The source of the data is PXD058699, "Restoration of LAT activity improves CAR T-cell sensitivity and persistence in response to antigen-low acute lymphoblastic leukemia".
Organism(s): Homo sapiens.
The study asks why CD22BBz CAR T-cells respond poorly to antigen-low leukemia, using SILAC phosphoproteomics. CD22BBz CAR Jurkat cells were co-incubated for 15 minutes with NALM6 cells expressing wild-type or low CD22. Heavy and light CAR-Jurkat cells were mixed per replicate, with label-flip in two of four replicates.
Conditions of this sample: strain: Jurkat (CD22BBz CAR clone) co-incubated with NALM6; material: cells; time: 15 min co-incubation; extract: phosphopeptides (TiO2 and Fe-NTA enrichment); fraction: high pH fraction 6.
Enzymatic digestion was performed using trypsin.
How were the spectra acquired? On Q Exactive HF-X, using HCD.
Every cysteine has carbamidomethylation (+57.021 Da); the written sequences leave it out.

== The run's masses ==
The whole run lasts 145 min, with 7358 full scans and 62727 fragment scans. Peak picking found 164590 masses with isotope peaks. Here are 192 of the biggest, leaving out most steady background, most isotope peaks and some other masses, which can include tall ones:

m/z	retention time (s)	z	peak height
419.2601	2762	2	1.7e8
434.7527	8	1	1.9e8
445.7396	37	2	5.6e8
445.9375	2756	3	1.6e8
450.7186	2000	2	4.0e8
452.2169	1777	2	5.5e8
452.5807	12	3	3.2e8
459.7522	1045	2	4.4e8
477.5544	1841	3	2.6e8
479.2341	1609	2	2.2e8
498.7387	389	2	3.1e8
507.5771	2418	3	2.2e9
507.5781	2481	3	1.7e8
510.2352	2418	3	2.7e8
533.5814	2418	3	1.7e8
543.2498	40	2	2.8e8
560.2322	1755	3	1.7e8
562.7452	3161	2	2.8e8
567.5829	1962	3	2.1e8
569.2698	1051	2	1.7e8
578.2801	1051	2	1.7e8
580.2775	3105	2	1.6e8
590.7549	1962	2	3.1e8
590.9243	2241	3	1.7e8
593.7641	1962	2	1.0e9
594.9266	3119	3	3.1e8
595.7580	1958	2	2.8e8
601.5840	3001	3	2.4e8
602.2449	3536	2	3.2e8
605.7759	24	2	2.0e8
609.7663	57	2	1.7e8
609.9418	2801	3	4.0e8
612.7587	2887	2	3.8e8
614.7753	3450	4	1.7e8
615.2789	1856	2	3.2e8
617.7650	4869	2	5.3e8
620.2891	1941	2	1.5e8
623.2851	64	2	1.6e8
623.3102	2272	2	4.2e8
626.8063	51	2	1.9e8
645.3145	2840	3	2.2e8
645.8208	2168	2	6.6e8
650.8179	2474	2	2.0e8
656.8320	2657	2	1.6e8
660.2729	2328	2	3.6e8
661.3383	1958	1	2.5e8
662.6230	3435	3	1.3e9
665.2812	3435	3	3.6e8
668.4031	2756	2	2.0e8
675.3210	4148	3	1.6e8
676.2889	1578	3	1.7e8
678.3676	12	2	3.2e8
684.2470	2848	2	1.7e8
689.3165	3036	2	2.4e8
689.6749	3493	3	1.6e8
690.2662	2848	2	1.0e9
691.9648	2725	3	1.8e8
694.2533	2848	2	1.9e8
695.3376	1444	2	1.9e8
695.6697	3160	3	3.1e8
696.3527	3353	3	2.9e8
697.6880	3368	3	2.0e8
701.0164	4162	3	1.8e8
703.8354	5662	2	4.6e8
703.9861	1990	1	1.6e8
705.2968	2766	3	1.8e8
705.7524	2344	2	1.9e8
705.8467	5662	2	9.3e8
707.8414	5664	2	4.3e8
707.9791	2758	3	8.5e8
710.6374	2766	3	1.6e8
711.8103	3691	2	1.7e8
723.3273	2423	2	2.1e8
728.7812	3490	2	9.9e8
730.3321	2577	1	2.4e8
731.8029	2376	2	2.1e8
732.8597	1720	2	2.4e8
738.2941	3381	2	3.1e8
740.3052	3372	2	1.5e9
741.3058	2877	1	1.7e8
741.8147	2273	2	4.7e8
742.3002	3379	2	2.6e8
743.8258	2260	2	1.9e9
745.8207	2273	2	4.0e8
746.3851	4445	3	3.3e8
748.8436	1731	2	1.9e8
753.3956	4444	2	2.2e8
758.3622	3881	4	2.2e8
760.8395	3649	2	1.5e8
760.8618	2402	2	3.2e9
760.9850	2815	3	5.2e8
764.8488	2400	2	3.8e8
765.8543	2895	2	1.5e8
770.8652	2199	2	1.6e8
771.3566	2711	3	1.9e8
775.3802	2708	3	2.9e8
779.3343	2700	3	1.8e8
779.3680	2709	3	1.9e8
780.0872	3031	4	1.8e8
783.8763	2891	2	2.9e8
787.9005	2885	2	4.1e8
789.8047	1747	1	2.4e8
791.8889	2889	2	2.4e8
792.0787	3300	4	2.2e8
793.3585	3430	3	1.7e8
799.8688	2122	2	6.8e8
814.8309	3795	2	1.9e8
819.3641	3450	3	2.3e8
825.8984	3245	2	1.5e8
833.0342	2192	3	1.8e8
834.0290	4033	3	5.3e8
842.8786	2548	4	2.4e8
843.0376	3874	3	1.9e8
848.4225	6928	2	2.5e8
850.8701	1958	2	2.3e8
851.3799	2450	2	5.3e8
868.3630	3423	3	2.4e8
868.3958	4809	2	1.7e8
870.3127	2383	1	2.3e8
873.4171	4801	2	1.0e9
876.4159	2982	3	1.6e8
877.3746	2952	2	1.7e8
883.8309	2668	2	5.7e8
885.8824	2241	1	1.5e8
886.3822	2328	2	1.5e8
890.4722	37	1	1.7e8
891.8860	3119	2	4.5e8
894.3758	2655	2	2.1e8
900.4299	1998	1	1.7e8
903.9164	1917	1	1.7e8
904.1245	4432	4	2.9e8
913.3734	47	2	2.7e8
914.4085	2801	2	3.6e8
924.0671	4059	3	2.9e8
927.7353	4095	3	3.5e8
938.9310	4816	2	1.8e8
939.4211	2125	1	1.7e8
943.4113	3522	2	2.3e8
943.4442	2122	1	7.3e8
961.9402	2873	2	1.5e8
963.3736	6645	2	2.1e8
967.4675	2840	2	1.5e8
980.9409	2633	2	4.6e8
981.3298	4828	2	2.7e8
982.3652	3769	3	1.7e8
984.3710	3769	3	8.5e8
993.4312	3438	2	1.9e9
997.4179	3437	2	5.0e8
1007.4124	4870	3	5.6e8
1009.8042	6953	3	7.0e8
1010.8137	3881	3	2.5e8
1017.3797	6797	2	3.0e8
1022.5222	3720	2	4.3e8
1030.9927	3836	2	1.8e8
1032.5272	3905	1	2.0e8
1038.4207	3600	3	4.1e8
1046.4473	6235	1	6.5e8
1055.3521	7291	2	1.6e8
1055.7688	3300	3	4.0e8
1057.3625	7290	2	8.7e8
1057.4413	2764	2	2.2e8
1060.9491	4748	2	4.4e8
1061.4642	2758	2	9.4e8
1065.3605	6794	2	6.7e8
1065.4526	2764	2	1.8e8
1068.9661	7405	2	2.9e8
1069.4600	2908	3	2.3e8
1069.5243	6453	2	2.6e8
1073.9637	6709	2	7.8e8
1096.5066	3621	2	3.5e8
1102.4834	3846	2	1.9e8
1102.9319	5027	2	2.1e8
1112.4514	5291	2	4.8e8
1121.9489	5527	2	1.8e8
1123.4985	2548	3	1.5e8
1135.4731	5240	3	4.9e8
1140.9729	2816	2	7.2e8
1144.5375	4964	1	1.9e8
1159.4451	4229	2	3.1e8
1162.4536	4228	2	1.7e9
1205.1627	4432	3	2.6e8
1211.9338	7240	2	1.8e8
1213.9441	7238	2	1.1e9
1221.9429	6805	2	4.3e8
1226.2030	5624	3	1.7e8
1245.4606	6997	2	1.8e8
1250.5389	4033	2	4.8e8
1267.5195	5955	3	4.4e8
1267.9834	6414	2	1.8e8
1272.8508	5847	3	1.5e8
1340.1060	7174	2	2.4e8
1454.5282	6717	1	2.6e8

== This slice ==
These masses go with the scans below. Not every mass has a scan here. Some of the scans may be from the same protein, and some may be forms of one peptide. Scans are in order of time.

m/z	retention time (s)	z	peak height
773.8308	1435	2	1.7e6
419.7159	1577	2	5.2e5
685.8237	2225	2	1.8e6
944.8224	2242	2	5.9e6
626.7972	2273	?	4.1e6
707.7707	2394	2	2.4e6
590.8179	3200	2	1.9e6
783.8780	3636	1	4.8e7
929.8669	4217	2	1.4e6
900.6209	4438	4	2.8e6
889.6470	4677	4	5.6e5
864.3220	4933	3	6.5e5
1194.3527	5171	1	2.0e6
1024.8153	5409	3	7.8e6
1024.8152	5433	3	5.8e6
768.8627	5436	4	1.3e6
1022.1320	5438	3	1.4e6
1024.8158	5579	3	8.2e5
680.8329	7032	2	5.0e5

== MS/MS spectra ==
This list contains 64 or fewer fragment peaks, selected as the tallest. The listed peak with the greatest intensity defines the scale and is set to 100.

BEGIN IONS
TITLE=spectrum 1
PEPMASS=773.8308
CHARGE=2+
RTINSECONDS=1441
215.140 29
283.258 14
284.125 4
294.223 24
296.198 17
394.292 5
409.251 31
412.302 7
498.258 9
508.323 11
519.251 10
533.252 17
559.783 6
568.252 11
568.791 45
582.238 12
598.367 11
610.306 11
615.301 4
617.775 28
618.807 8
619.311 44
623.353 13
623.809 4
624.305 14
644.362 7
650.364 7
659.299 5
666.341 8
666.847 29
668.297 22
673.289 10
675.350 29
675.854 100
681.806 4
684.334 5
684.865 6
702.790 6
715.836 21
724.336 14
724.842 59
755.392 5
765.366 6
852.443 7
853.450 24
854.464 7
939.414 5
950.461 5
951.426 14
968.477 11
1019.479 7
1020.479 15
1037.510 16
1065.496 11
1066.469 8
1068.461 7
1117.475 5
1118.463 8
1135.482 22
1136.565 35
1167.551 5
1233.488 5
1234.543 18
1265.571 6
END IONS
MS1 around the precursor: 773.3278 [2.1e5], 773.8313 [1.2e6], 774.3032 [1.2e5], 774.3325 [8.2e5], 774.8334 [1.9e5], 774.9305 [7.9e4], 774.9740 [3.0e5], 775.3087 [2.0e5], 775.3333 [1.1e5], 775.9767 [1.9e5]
Peptide: LTVS[Phospho]DGES[Phospho]GEEK[Label:2H(4)]K[Label:2H(4)] (confident)
Source protein: Transcriptional regulator ATRX (ATRX, P46100)
What each peak is:
724.842	p-H3PO4^2
215.140	b_2
617.775	y_11-H3PO4^2
853.450	y_8-H3PO4
668.297	y_12-H3PO4^2
1135.482	y_10-H3PO4
1234.543	y_11-H3PO4
296.198	b_3-H2O
951.426	y_8
283.258	y_2
598.367	y_5
968.477	y_9-H3PO4
498.258	b_5-H3PO4
412.302	y_3
765.366	y_6
394.292	y_3-H2O

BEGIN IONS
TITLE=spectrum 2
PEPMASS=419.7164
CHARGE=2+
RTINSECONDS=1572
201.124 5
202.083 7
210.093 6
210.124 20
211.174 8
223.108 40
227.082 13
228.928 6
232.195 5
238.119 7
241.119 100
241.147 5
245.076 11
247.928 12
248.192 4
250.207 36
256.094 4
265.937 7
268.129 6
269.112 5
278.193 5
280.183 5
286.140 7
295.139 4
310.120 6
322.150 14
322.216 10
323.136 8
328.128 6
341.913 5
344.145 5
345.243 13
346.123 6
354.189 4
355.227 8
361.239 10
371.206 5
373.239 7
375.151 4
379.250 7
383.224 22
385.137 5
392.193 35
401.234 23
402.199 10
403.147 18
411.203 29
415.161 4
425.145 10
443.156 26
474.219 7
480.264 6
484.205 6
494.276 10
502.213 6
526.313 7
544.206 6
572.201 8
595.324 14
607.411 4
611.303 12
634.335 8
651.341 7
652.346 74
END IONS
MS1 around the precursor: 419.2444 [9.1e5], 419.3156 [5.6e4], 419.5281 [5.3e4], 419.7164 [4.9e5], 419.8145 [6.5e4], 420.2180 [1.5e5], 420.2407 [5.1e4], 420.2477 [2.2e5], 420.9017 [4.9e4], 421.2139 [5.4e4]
Peptide: WGTDEVK[Label:2H(4)] (confident)
Source protein: Annexin A4 (ANXA4, P09525)
What each peak is:
652.346	y_6
250.207	y_2
411.203	p-NH3^2
403.147	int(GTDE)
595.324	y_5
361.239	y_3-H2O
494.276	y_4
634.335	y_6-H2O
379.250	y_3
346.123	int(TDE)
232.195	y_2-H2O
344.145	int(DEV)

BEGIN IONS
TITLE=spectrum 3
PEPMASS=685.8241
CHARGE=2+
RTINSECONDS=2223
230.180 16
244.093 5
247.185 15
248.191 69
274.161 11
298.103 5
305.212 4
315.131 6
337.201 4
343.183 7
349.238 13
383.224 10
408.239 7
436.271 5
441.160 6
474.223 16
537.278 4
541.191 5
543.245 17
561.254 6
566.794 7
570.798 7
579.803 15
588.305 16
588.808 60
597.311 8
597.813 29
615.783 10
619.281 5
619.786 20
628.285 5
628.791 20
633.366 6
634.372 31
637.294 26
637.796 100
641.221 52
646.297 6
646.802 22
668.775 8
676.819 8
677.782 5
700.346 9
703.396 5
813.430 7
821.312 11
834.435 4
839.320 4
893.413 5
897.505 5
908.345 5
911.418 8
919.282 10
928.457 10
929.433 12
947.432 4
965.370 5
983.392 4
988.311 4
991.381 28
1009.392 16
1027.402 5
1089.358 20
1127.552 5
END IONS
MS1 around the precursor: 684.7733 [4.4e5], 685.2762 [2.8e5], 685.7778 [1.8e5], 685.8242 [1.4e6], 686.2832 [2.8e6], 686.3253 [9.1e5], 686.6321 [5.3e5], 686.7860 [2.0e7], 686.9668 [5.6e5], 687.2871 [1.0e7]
Peptide: QDAQDLYEAGEK[Label:2H(4)] (probable)
Source protein: Annexin A4 (ANXA4, P09525)
What each peak is:
928.457	y_8
700.346	y_6
676.819	p-H2O^2
408.239	y_4
813.430	y_7
315.131	b_3
298.103	b_3-NH3
244.093	b_2
1127.552	y_10
541.191	b_5-NH3
537.278	y_5
337.201	y_3

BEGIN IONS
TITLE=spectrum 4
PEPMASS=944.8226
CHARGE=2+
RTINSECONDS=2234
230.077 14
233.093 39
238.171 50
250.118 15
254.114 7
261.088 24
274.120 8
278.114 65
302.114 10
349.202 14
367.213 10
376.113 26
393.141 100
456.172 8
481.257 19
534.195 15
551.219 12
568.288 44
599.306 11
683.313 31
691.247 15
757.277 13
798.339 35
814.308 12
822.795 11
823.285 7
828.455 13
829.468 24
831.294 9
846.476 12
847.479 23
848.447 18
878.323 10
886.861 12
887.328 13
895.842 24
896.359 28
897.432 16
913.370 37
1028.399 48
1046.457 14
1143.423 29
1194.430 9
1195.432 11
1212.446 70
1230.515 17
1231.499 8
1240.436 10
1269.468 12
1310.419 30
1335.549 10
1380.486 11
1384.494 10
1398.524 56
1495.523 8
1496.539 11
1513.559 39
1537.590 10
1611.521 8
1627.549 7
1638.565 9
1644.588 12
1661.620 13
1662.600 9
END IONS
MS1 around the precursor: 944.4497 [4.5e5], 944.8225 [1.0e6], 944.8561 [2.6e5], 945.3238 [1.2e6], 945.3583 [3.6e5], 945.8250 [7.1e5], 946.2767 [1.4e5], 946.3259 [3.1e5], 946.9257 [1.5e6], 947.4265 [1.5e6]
Peptide: YNDWS[Phospho]DDDDDSNESK[Label:2H(4)] (confident)
Source protein: Armadillo repeat-containing X-linked protein 3 (ARMCX3, Q9UH62)
What each peak is:
393.141	b_3
1212.446	y_11-H3PO4
278.114	b_2
1398.524	y_12-H3PO4
238.171	y_2
1028.399	y_9
568.288	y_5
1513.559	y_13-H3PO4
913.370	y_8
798.339	y_7
683.313	y_6
1310.419	y_11
1143.423	y_10
376.113	b_3-NH3
895.842	p-H3PO4^2
261.088	b_2-NH3
481.257	y_4
250.118	a_2
349.202	y_3-H2O
230.077	int(ND)
757.277	y_13-H3PO4^2
814.308	y_14-H3PO4^2
302.114	int(DW)
367.213	y_3
274.120	int(DW-CO)
1611.521	y_13

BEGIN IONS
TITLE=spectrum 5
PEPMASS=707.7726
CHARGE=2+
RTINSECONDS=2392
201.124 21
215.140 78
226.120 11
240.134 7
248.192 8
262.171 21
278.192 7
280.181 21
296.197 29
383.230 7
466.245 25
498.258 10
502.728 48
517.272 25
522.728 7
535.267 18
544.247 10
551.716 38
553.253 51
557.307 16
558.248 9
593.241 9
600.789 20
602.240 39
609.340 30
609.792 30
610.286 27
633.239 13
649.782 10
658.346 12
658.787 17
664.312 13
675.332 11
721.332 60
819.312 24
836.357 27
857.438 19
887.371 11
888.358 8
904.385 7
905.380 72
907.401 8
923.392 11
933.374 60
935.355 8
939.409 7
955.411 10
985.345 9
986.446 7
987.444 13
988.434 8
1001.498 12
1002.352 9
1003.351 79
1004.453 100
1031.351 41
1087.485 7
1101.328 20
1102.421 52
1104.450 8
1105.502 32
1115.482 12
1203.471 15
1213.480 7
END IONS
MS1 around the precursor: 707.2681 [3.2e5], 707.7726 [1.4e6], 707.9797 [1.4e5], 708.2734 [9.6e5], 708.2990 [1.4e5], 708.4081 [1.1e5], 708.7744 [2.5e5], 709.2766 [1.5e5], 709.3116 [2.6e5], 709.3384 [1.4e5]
Compared with scan 1, this peptide measures about 132.12 Da lighter. The peaks in common include scan 1's b_2. Moved by the same mass: that scan's y_3 to 280.181 (y_2 here), y_5 to 466.245 (y_4 here), y_6 to 633.239 (y_5 here), y_8 to 819.312 (y_7 here).
Peptide: LTVS[Phospho]DGES[Phospho]GEEK[Label:2H(4)] (confident)
Source protein: Transcriptional regulator ATRX (ATRX, P46100)
What each peak is:
1003.351	y_9-H3PO4
215.140	b_2
721.332	y_7-H3PO4
1102.421	y_10-H3PO4
602.240	y_11-H3PO4^2
551.716	y_10-H3PO4^2
296.197	b_3-H2O
836.357	y_8-H3PO4
466.245	y_4
819.312	y_7
201.124	int(TV)
280.181	y_2
262.171	y_2-H2O
1101.328	y_9
535.267	y_5-H3PO4
658.787	p-H3PO4^2
1203.471	y_11-H3PO4
664.312	y_6-H3PO4
633.239	y_5
498.258	b_5-H3PO4
383.230	b_4-H3PO4

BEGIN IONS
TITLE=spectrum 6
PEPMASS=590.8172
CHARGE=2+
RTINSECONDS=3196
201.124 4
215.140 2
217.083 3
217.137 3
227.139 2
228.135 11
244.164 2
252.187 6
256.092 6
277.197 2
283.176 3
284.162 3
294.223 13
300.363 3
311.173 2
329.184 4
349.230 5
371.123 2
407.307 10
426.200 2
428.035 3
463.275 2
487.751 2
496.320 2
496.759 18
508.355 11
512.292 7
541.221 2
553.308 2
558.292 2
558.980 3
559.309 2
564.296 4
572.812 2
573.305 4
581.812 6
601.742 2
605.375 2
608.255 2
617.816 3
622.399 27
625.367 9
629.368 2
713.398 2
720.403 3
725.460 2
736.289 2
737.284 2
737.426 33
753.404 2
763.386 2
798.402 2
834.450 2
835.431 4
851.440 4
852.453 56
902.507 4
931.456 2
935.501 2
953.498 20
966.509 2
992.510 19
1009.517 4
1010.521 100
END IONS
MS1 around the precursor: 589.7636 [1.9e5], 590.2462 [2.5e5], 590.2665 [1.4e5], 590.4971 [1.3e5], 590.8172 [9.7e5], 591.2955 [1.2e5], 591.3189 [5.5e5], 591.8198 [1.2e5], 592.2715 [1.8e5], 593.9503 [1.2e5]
Peptide: GLGTDDNTLIR[Label:13C(6)] (confident)
Source protein: Annexin A4 (ANXA4, P09525)
What each peak is:
1010.521	y_9
852.453	y_7
737.426	y_6
622.399	y_5
953.498	y_8
992.510	y_9-H2O
496.759	y_9-H2O^2
294.223	y_2
508.355	y_4
228.135	b_3
407.307	y_3
581.812	p-H2O^2
835.431	y_7-NH3
329.184	b_4
217.083	int(TD)
720.403	y_6-NH3
834.450	y_7-H2O
605.375	y_5-NH3
277.197	y_2-NH3
215.140	int(TL)
426.200	b_5-H2O
311.173	b_4-H2O
541.221	b_6-H2O

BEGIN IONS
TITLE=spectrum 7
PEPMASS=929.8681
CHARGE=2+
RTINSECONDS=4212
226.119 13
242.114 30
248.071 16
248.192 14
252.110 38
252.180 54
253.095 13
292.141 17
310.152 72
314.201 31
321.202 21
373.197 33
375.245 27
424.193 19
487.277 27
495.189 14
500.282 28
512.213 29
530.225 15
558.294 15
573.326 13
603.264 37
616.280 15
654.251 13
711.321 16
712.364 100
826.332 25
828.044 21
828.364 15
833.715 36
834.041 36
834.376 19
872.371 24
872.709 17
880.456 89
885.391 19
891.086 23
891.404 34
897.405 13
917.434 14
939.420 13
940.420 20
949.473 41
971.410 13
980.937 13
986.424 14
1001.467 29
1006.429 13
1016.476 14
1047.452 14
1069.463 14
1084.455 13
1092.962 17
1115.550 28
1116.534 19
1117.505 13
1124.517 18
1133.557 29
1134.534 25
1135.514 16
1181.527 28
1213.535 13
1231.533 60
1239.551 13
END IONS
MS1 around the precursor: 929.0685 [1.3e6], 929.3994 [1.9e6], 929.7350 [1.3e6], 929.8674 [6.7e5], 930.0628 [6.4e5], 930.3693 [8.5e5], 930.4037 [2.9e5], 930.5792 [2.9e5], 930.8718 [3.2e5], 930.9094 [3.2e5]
Peptide: AT[Phospho]SSSNPSS[Phospho]PAPDWYK[Label:2H(4)] (unlikely); else ATSSS[Phospho]NPSS[Phospho]PAPDWYK[Label:2H(4)] (unlikely); else ATS[Phospho]SSNPSS[Phospho]PAPDWYK[Label:2H(4)] (unlikely); else ATSS[Phospho]SNPSS[Phospho]PAPDWYK[Label:2H(4)] (unlikely)
The site of the modification is ambiguous.
Source protein: Transcriptional regulator ATRX (ATRX, P46100)
What each peak is under the best match:
712.364	y_5
880.456	y_7
1231.533	y_10
949.473	y_8-H3PO4
314.201	y_2
242.114	b_3-H3PO4
1133.557	y_10-H3PO4
500.282	y_3
530.225	b_6-H3PO4
616.280	y_10^2
1047.452	y_8
1213.535	y_10-H2O

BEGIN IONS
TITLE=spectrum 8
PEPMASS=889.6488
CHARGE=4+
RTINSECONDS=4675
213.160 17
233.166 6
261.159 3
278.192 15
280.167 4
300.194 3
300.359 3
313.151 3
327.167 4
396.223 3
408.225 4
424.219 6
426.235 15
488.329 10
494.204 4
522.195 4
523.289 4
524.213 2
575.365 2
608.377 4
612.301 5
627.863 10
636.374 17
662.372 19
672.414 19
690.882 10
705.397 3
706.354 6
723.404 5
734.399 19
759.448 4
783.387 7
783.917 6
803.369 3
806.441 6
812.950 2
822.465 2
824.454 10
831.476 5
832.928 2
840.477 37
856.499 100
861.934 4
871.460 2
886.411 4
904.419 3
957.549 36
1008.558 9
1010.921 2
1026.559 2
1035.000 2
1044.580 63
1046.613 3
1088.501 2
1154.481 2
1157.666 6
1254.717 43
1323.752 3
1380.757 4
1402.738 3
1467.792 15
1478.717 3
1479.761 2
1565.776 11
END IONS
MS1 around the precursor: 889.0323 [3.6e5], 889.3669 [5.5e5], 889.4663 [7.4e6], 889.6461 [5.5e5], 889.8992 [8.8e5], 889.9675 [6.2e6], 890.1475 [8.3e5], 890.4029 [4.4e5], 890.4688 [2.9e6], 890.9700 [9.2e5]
Peptide: not identified

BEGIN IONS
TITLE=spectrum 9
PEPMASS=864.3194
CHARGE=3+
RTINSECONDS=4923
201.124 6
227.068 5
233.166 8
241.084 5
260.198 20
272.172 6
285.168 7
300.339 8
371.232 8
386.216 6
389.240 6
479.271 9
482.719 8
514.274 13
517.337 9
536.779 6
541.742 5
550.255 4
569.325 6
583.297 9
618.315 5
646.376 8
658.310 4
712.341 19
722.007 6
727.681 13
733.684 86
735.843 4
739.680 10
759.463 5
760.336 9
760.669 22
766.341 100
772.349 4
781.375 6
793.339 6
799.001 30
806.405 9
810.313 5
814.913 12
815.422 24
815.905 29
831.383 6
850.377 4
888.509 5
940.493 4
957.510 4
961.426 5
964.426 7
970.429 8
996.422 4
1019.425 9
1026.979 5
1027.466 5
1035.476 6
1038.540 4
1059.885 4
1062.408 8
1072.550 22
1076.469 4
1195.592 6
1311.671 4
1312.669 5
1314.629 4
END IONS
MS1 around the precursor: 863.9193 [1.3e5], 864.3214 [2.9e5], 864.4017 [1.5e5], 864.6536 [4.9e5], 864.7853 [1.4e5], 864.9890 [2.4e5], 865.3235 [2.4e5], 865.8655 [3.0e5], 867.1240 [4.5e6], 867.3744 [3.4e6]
Peptide: RQTQS[Phospho]ES[Phospho]S[Phospho]NYDS[Phospho]ELEKEIK (probable)
Source protein: Transcriptional regulator ATRX (ATRX, P46100)
What each peak is:
1072.550	y_9-H3PO4
260.198	y_2
712.341	b_6-H3PO4
514.274	b_4
517.337	y_4
479.271	y_8-H3PO4^2
583.297	b_5-H3PO4
371.232	y_3-H2O
646.376	y_5
285.168	b_2
389.240	y_3
536.779	y_9-H3PO4^2
386.216	b_3
759.463	y_6
810.313	b_6
618.315	y_10-H3PO4^2
888.509	y_7

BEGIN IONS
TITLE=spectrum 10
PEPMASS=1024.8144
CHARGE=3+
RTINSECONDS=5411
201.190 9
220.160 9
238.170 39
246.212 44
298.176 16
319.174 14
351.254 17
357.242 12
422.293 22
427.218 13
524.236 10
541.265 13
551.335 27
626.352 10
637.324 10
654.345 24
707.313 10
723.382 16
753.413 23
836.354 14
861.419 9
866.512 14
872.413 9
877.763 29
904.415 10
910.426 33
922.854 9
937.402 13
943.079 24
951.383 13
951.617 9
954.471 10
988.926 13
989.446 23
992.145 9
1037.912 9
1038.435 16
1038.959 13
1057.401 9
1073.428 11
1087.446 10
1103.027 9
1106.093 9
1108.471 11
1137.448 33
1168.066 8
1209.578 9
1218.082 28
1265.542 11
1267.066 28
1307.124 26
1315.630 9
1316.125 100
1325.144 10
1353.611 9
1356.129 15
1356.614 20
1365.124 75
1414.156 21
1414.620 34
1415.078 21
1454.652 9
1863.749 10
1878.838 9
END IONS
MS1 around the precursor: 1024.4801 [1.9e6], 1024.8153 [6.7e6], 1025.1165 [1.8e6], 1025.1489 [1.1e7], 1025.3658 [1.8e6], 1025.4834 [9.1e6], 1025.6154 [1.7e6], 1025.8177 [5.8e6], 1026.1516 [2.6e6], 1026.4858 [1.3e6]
Peptide: IK[Label:2H(4)]PVTENLVLSSHTGFCQS[Phospho]S[Phospho]GDEALSK[Label:2H(4)] (possible); else IK[Label:2H(4)]PVTENLVLSSHT[Phospho]GFCQS[Phospho]SGDEALSK[Label:2H(4)] (unlikely); else IK[Label:2H(4)]PVTENLVLSSHT[Phospho]GFCQSS[Phospho]GDEALSK[Label:2H(4)] (unlikely); else IK[Label:2H(4)]PVTENLVLSS[Phospho]HTGFCQS[Phospho]SGDEALSK[Label:2H(4)] (unlikely)
The site of the modification is ambiguous.
Source protein: Transcriptional regulator ATRX (ATRX, P46100), if the peptide is right
What each peak is under the best match:
1365.124	y_25-H3PO4^2
246.212	b_2
238.170	y_2
1267.066	y_23-H3PO4^2
551.335	y_5
654.345	int(PVTENL)
943.079	y_25^3
422.293	y_4
351.254	y_3
723.382	y_7
298.176	int(PVT)
541.265	int(PVTEN)
988.926	y_18-H3PO4^2
427.218	int(PVTE)
1265.542	y_22^2
1087.446	y_19^2
1863.749	y_17-H3PO4
1037.912	y_18^2
220.160	y_2-H2O

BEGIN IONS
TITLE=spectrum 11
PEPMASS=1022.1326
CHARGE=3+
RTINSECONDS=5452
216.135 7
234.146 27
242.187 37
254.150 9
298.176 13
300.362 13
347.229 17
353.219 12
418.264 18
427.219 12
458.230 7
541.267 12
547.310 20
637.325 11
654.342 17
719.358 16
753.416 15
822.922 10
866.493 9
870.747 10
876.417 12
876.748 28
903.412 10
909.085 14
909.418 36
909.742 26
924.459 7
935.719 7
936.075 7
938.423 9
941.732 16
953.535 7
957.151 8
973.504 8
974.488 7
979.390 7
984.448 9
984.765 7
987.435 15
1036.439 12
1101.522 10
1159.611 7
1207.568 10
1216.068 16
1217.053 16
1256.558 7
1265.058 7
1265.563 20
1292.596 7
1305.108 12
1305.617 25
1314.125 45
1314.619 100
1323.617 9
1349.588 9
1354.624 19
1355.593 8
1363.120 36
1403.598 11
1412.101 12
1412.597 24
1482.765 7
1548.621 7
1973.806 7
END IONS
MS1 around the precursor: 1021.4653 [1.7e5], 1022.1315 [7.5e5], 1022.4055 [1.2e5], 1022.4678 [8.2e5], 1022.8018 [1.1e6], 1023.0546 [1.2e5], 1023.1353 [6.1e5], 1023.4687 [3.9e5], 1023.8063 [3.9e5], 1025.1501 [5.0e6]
Peptide: IKPVTENLVLSSHTGFCQS[Phospho]S[Phospho]GDEALSK (possible); else IKPVTENLVLSSHT[Phospho]GFCQS[Phospho]SGDEALSK (unlikely); else IKPVTENLVLSSHT[Phospho]GFCQSS[Phospho]GDEALSK (unlikely)
The site of the modification is ambiguous.
Source protein: Transcriptional regulator ATRX (ATRX, P46100), if the peptide is right
What each peak is under the best match:
242.187	b_2
1363.120	y_25-H3PO4^2
234.146	y_2
1412.597	y_25^2 M+1
547.310	y_5
1265.563	y_23-H3PO4^2 M+1
418.264	y_4
654.342	int(PVTENL)
347.229	y_3
719.358	y_7
941.732	y_25^3
298.176	int(PVT)
1036.439	y_19-H3PO4^2
1412.101	y_25^2
427.219	int(PVTE)
1403.598	y_25-NH3^2
1265.058	y_23-H3PO4^2
216.135	y_2-H2O
1548.621	y_14-H3PO4

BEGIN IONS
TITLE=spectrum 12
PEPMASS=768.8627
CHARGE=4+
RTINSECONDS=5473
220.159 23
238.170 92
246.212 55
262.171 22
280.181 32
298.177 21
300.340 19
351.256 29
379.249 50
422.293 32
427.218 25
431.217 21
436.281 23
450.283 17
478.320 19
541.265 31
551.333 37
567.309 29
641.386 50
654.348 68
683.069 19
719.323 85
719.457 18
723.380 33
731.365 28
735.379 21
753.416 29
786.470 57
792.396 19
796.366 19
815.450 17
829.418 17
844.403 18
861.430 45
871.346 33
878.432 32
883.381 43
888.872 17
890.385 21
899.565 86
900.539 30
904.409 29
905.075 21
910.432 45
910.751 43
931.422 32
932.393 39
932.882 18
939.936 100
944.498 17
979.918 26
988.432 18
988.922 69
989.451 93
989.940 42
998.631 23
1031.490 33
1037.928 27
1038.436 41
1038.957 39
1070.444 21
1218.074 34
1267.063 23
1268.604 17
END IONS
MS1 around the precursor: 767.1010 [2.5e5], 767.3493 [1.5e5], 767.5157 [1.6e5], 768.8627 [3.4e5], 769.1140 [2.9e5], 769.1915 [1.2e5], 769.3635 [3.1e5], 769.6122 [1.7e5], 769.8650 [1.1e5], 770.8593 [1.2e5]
Peptide: IK[Label:2H(4)]PVTENLVLSSHTGFCQS[Phospho]S[Phospho]GDEALSK[Label:2H(4)] (probable)
Source protein: Transcriptional regulator ATRX (ATRX, P46100)
What each peak is:
238.170	y_2
899.565	b_8
988.922	y_18-H3PO4^2
654.348	int(PVTENL)
786.470	b_7
246.212	b_2
1038.436	y_19-H3PO4^2
932.393	y_17-H3PO4^2
551.333	y_5
723.380	y_7
422.293	y_4
541.265	int(PVTEN)
351.256	y_3
1037.928	y_18^2
427.218	int(PVTE)
220.159	y_2-H2O
998.631	b_9
1267.063	y_23-H3PO4^2
890.385	y_8
298.177	int(PVT)
792.396	y_8-H3PO4
450.283	b_8^2
944.498	b_17^2
888.872	y_16-H3PO4^2

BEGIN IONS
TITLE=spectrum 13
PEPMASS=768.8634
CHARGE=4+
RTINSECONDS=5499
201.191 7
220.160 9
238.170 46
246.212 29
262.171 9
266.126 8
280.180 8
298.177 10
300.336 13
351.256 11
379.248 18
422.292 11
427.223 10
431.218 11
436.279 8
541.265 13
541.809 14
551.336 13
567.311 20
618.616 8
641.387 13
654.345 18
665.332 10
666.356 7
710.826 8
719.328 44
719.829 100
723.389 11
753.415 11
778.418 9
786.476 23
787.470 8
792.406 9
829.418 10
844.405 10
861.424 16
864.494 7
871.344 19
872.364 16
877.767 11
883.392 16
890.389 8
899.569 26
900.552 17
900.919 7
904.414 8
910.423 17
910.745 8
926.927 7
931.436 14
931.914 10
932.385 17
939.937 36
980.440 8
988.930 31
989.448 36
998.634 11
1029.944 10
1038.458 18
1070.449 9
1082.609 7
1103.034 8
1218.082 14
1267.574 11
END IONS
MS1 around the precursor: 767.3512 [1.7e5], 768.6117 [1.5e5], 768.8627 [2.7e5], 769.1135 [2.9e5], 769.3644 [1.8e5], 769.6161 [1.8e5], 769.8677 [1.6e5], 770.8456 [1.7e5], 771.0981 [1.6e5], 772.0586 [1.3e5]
The same precursor as scan 12 and at about the same time. Shared peaks include that scan's b_8, b_9, y_2, y_3, y_4, y_5, y_7 and y_8.
Peptide: IK[Label:2H(4)]PVTENLVLSSHTGFCQS[Phospho]S[Phospho]GDEALSK[Label:2H(4)] (probable); else IK[Label:2H(4)]PVTENLVLS[Phospho]SHTGFCQSS[Phospho]GDEALSK[Label:2H(4)] (unlikely); else IK[Label:2H(4)]PVTENLVLSS[Phospho]HTGFCQSS[Phospho]GDEALSK[Label:2H(4)] (unlikely)
The site of the modification is ambiguous.
Source protein: Transcriptional regulator ATRX (ATRX, P46100)
What each peak is under the best match:
238.170	y_2
988.930	y_18-H3PO4^2
246.212	b_2
899.569	b_8
786.476	b_7
1038.458	y_19-H3PO4^2
932.385	y_17-H3PO4^2
872.364	y_8-H2O
551.336	y_5
541.265	int(PVTEN)
422.292	y_4
351.256	y_3
998.634	b_9
723.389	y_7
298.177	int(PVT)
427.223	int(PVTE)
792.406	y_8-H3PO4
220.160	y_2-H2O
910.745	y_24^3
890.389	y_8
666.356	y_6
864.494	b_16^2

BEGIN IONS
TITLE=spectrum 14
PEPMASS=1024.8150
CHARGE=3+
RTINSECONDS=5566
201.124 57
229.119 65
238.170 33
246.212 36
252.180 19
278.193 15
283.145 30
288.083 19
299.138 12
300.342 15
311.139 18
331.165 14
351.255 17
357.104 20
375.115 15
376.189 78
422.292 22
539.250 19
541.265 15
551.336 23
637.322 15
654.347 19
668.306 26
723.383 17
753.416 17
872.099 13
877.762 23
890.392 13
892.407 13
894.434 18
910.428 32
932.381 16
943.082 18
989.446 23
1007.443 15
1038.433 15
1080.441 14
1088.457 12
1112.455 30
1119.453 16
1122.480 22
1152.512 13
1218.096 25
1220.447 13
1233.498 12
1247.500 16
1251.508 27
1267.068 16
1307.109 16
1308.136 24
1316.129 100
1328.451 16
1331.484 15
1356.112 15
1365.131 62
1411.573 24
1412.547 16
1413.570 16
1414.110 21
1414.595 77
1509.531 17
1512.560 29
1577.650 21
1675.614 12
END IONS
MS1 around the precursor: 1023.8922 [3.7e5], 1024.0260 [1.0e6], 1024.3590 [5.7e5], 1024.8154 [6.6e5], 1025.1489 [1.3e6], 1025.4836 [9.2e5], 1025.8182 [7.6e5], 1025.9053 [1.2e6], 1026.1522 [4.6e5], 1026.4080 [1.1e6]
The same neutral mass as scan 13, at another charge. Shared peaks include scan 13's b_2, y_2, y_3, y_4, y_5 and y_7.
Peptide: IK[Label:2H(4)]PVTENLVLSSHTGFCQS[Phospho]S[Phospho]GDEALSK[Label:2H(4)] (likely); else IK[Label:2H(4)]PVTENLVLSSHT[Phospho]GFCQSS[Phospho]GDEALSK[Label:2H(4)] (unlikely); else IK[Label:2H(4)]PVTENLVLSS[Phospho]HTGFCQSS[Phospho]GDEALSK[Label:2H(4)] (unlikely); else IK[Label:2H(4)]PVTENLVLS[Phospho]SHTGFCQSS[Phospho]GDEALSK[Label:2H(4)] (unlikely)
The site of the modification is ambiguous.
Source protein: Transcriptional regulator ATRX (ATRX, P46100), if the peptide is right
What each peak is under the best match:
1365.131	y_25-H3PO4^2
246.212	b_2
238.170	y_2
551.336	y_5
422.292	y_4
1414.110	y_25^2
654.347	int(PVTENL)
943.082	y_25^3
351.255	y_3
723.383	y_7
1267.068	y_23-H3PO4^2
1247.500	y_11-H3PO4
1328.451	y_11-NH3
932.381	y_17-H3PO4^2
541.265	int(PVTEN)

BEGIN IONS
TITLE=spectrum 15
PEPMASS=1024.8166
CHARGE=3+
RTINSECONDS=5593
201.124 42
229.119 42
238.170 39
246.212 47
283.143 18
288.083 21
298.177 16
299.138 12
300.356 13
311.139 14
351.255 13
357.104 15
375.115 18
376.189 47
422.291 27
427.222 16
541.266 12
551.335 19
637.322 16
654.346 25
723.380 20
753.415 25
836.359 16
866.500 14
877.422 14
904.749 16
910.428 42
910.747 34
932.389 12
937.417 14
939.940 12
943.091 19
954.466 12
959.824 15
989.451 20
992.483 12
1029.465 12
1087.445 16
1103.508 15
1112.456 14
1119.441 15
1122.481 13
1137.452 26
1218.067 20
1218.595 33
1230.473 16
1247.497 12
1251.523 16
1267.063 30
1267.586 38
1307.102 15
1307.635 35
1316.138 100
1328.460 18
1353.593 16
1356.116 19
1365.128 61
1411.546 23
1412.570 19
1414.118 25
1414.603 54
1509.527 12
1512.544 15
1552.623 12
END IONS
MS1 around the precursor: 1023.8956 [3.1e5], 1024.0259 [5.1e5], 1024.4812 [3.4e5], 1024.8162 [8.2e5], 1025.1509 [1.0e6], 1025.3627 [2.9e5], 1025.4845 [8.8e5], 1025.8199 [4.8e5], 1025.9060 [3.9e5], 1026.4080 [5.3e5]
The same neutral mass as scan 13, at another charge, but 2 min later. Shared peaks include scan 13's b_2, y_2, y_3, y_4, y_5 and y_7.
Peptide: IK[Label:2H(4)]PVTENLVLSSHTGFCQS[Phospho]S[Phospho]GDEALSK[Label:2H(4)] (likely); else IK[Label:2H(4)]PVTENLVLSSHT[Phospho]GFCQS[Phospho]SGDEALSK[Label:2H(4)] (unlikely)
The site of the modification is ambiguous.
Source protein: Transcriptional regulator ATRX (ATRX, P46100), if the peptide is right
What each peak is under the best match:
1365.128	y_25-H3PO4^2
246.212	b_2
238.170	y_2
1267.063	y_23-H3PO4^2
422.291	y_4
1414.118	y_25^2
654.346	int(PVTENL)
723.380	y_7
551.335	y_5
427.222	int(PVTE)
1087.445	y_19^2
298.177	int(PVT)
351.255	y_3
541.266	int(PVTEN)
932.389	y_17-H3PO4^2
1552.623	y_14-H3PO4
1247.497	y_11-H3PO4

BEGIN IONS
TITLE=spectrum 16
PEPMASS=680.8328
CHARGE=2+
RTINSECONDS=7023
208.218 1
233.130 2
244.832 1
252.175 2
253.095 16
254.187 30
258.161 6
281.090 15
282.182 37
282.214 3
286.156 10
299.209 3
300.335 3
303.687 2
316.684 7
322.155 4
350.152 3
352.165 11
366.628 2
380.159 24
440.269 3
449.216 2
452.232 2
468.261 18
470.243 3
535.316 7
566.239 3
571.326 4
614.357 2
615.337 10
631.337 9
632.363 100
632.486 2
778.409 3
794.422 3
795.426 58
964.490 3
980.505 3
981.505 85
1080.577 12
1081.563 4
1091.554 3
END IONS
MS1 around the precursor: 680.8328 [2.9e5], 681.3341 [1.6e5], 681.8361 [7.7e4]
Peptide: S[Phospho]IVWYPPWAR[Label:13C(6)] (confident)
Source protein: Armadillo repeat-containing X-linked protein 3 (ARMCX3, Q9UH62)
What each peak is:
632.363	y_5
981.505	y_7
795.426	y_6
282.182	b_3-H3PO4
380.159	b_3
468.261	b_4-H3PO4
253.095	a_2
281.090	b_2
1080.577	y_8
352.165	a_3
286.156	int(VW)
615.337	y_5-NH3
316.684	y_5^2
258.161	int(VW-CO)
322.155	int(WY-CO)
350.152	int(WY)
566.239	b_4
452.232	int(PPWA)
449.216	int(VWY)
252.175	y_2

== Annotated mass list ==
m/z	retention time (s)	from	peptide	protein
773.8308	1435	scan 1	LTVS[Phospho]DGES[Phospho]GEEK[Label:2H(4)]K[Label:2H(4)]	ATRX
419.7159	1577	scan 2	WGTDEVK[Label:2H(4)]	ANXA4
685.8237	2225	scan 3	QDAQDLYEAGEK[Label:2H(4)]	ANXA4
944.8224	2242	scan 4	YNDWS[Phospho]DDDDDSNESK[Label:2H(4)]	ARMCX3
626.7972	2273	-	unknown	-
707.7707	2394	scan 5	LTVS[Phospho]DGES[Phospho]GEEK[Label:2H(4)]	ATRX
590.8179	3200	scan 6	GLGTDDNTLIR[Label:13C(6)]	ANXA4
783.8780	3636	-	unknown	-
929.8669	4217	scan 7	AT[Phospho]SSSNPSS[Phospho]PAPDWYK[Label:2H(4)] (site uncertain)	ATRX
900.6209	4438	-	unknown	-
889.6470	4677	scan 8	unknown	-
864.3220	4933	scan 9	RQTQS[Phospho]ES[Phospho]S[Phospho]NYDS[Phospho]ELEKEIK	ATRX
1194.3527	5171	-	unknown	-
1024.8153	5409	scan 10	IK[Label:2H(4)]PVTENLVLSSHTGFCQS[Phospho]S[Phospho]GDEALSK[Label:2H(4)] (only a guess)	ATRX, if the peptide is right
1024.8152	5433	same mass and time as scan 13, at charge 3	IK[Label:2H(4)]PVTENLVLSSHTGFCQS[Phospho]S[Phospho]GDEALSK[Label:2H(4)] (site uncertain)	ATRX
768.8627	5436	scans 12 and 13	IK[Label:2H(4)]PVTENLVLSSHTGFCQS[Phospho]S[Phospho]GDEALSK[Label:2H(4)]	ATRX
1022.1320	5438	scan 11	IKPVTENLVLSSHTGFCQS[Phospho]S[Phospho]GDEALSK (only a guess)	ATRX, if the peptide is right
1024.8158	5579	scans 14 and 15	IK[Label:2H(4)]PVTENLVLSSHTGFCQS[Phospho]S[Phospho]GDEALSK[Label:2H(4)] (uncertain)	ATRX, if the peptide is right
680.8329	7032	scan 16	S[Phospho]IVWYPPWAR[Label:13C(6)]	ARMCX3

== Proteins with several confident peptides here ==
- Scans 1, 5, 7, 9, 12 and 13: 5 peptides of Transcriptional regulator ATRX (ATRX, P46100). These scans cover residues 808-826, 1226-1252, 1345-1357 and 1988-2003 of its 2492 residues. Scans 10, 11, 14 and 15 may belong here too.
- Scans 2, 3 and 6: 3 peptides of Annexin A4 (ANXA4, P09525). These scans cover residues 173-184, 186-192 and 260-270 of its 319 residues.
- Scans 4 and 16: 2 peptides of Armadillo repeat-containing X-linked protein 3 (ARMCX3, Q9UH62). These scans cover residues 57-81 of its 379 residues.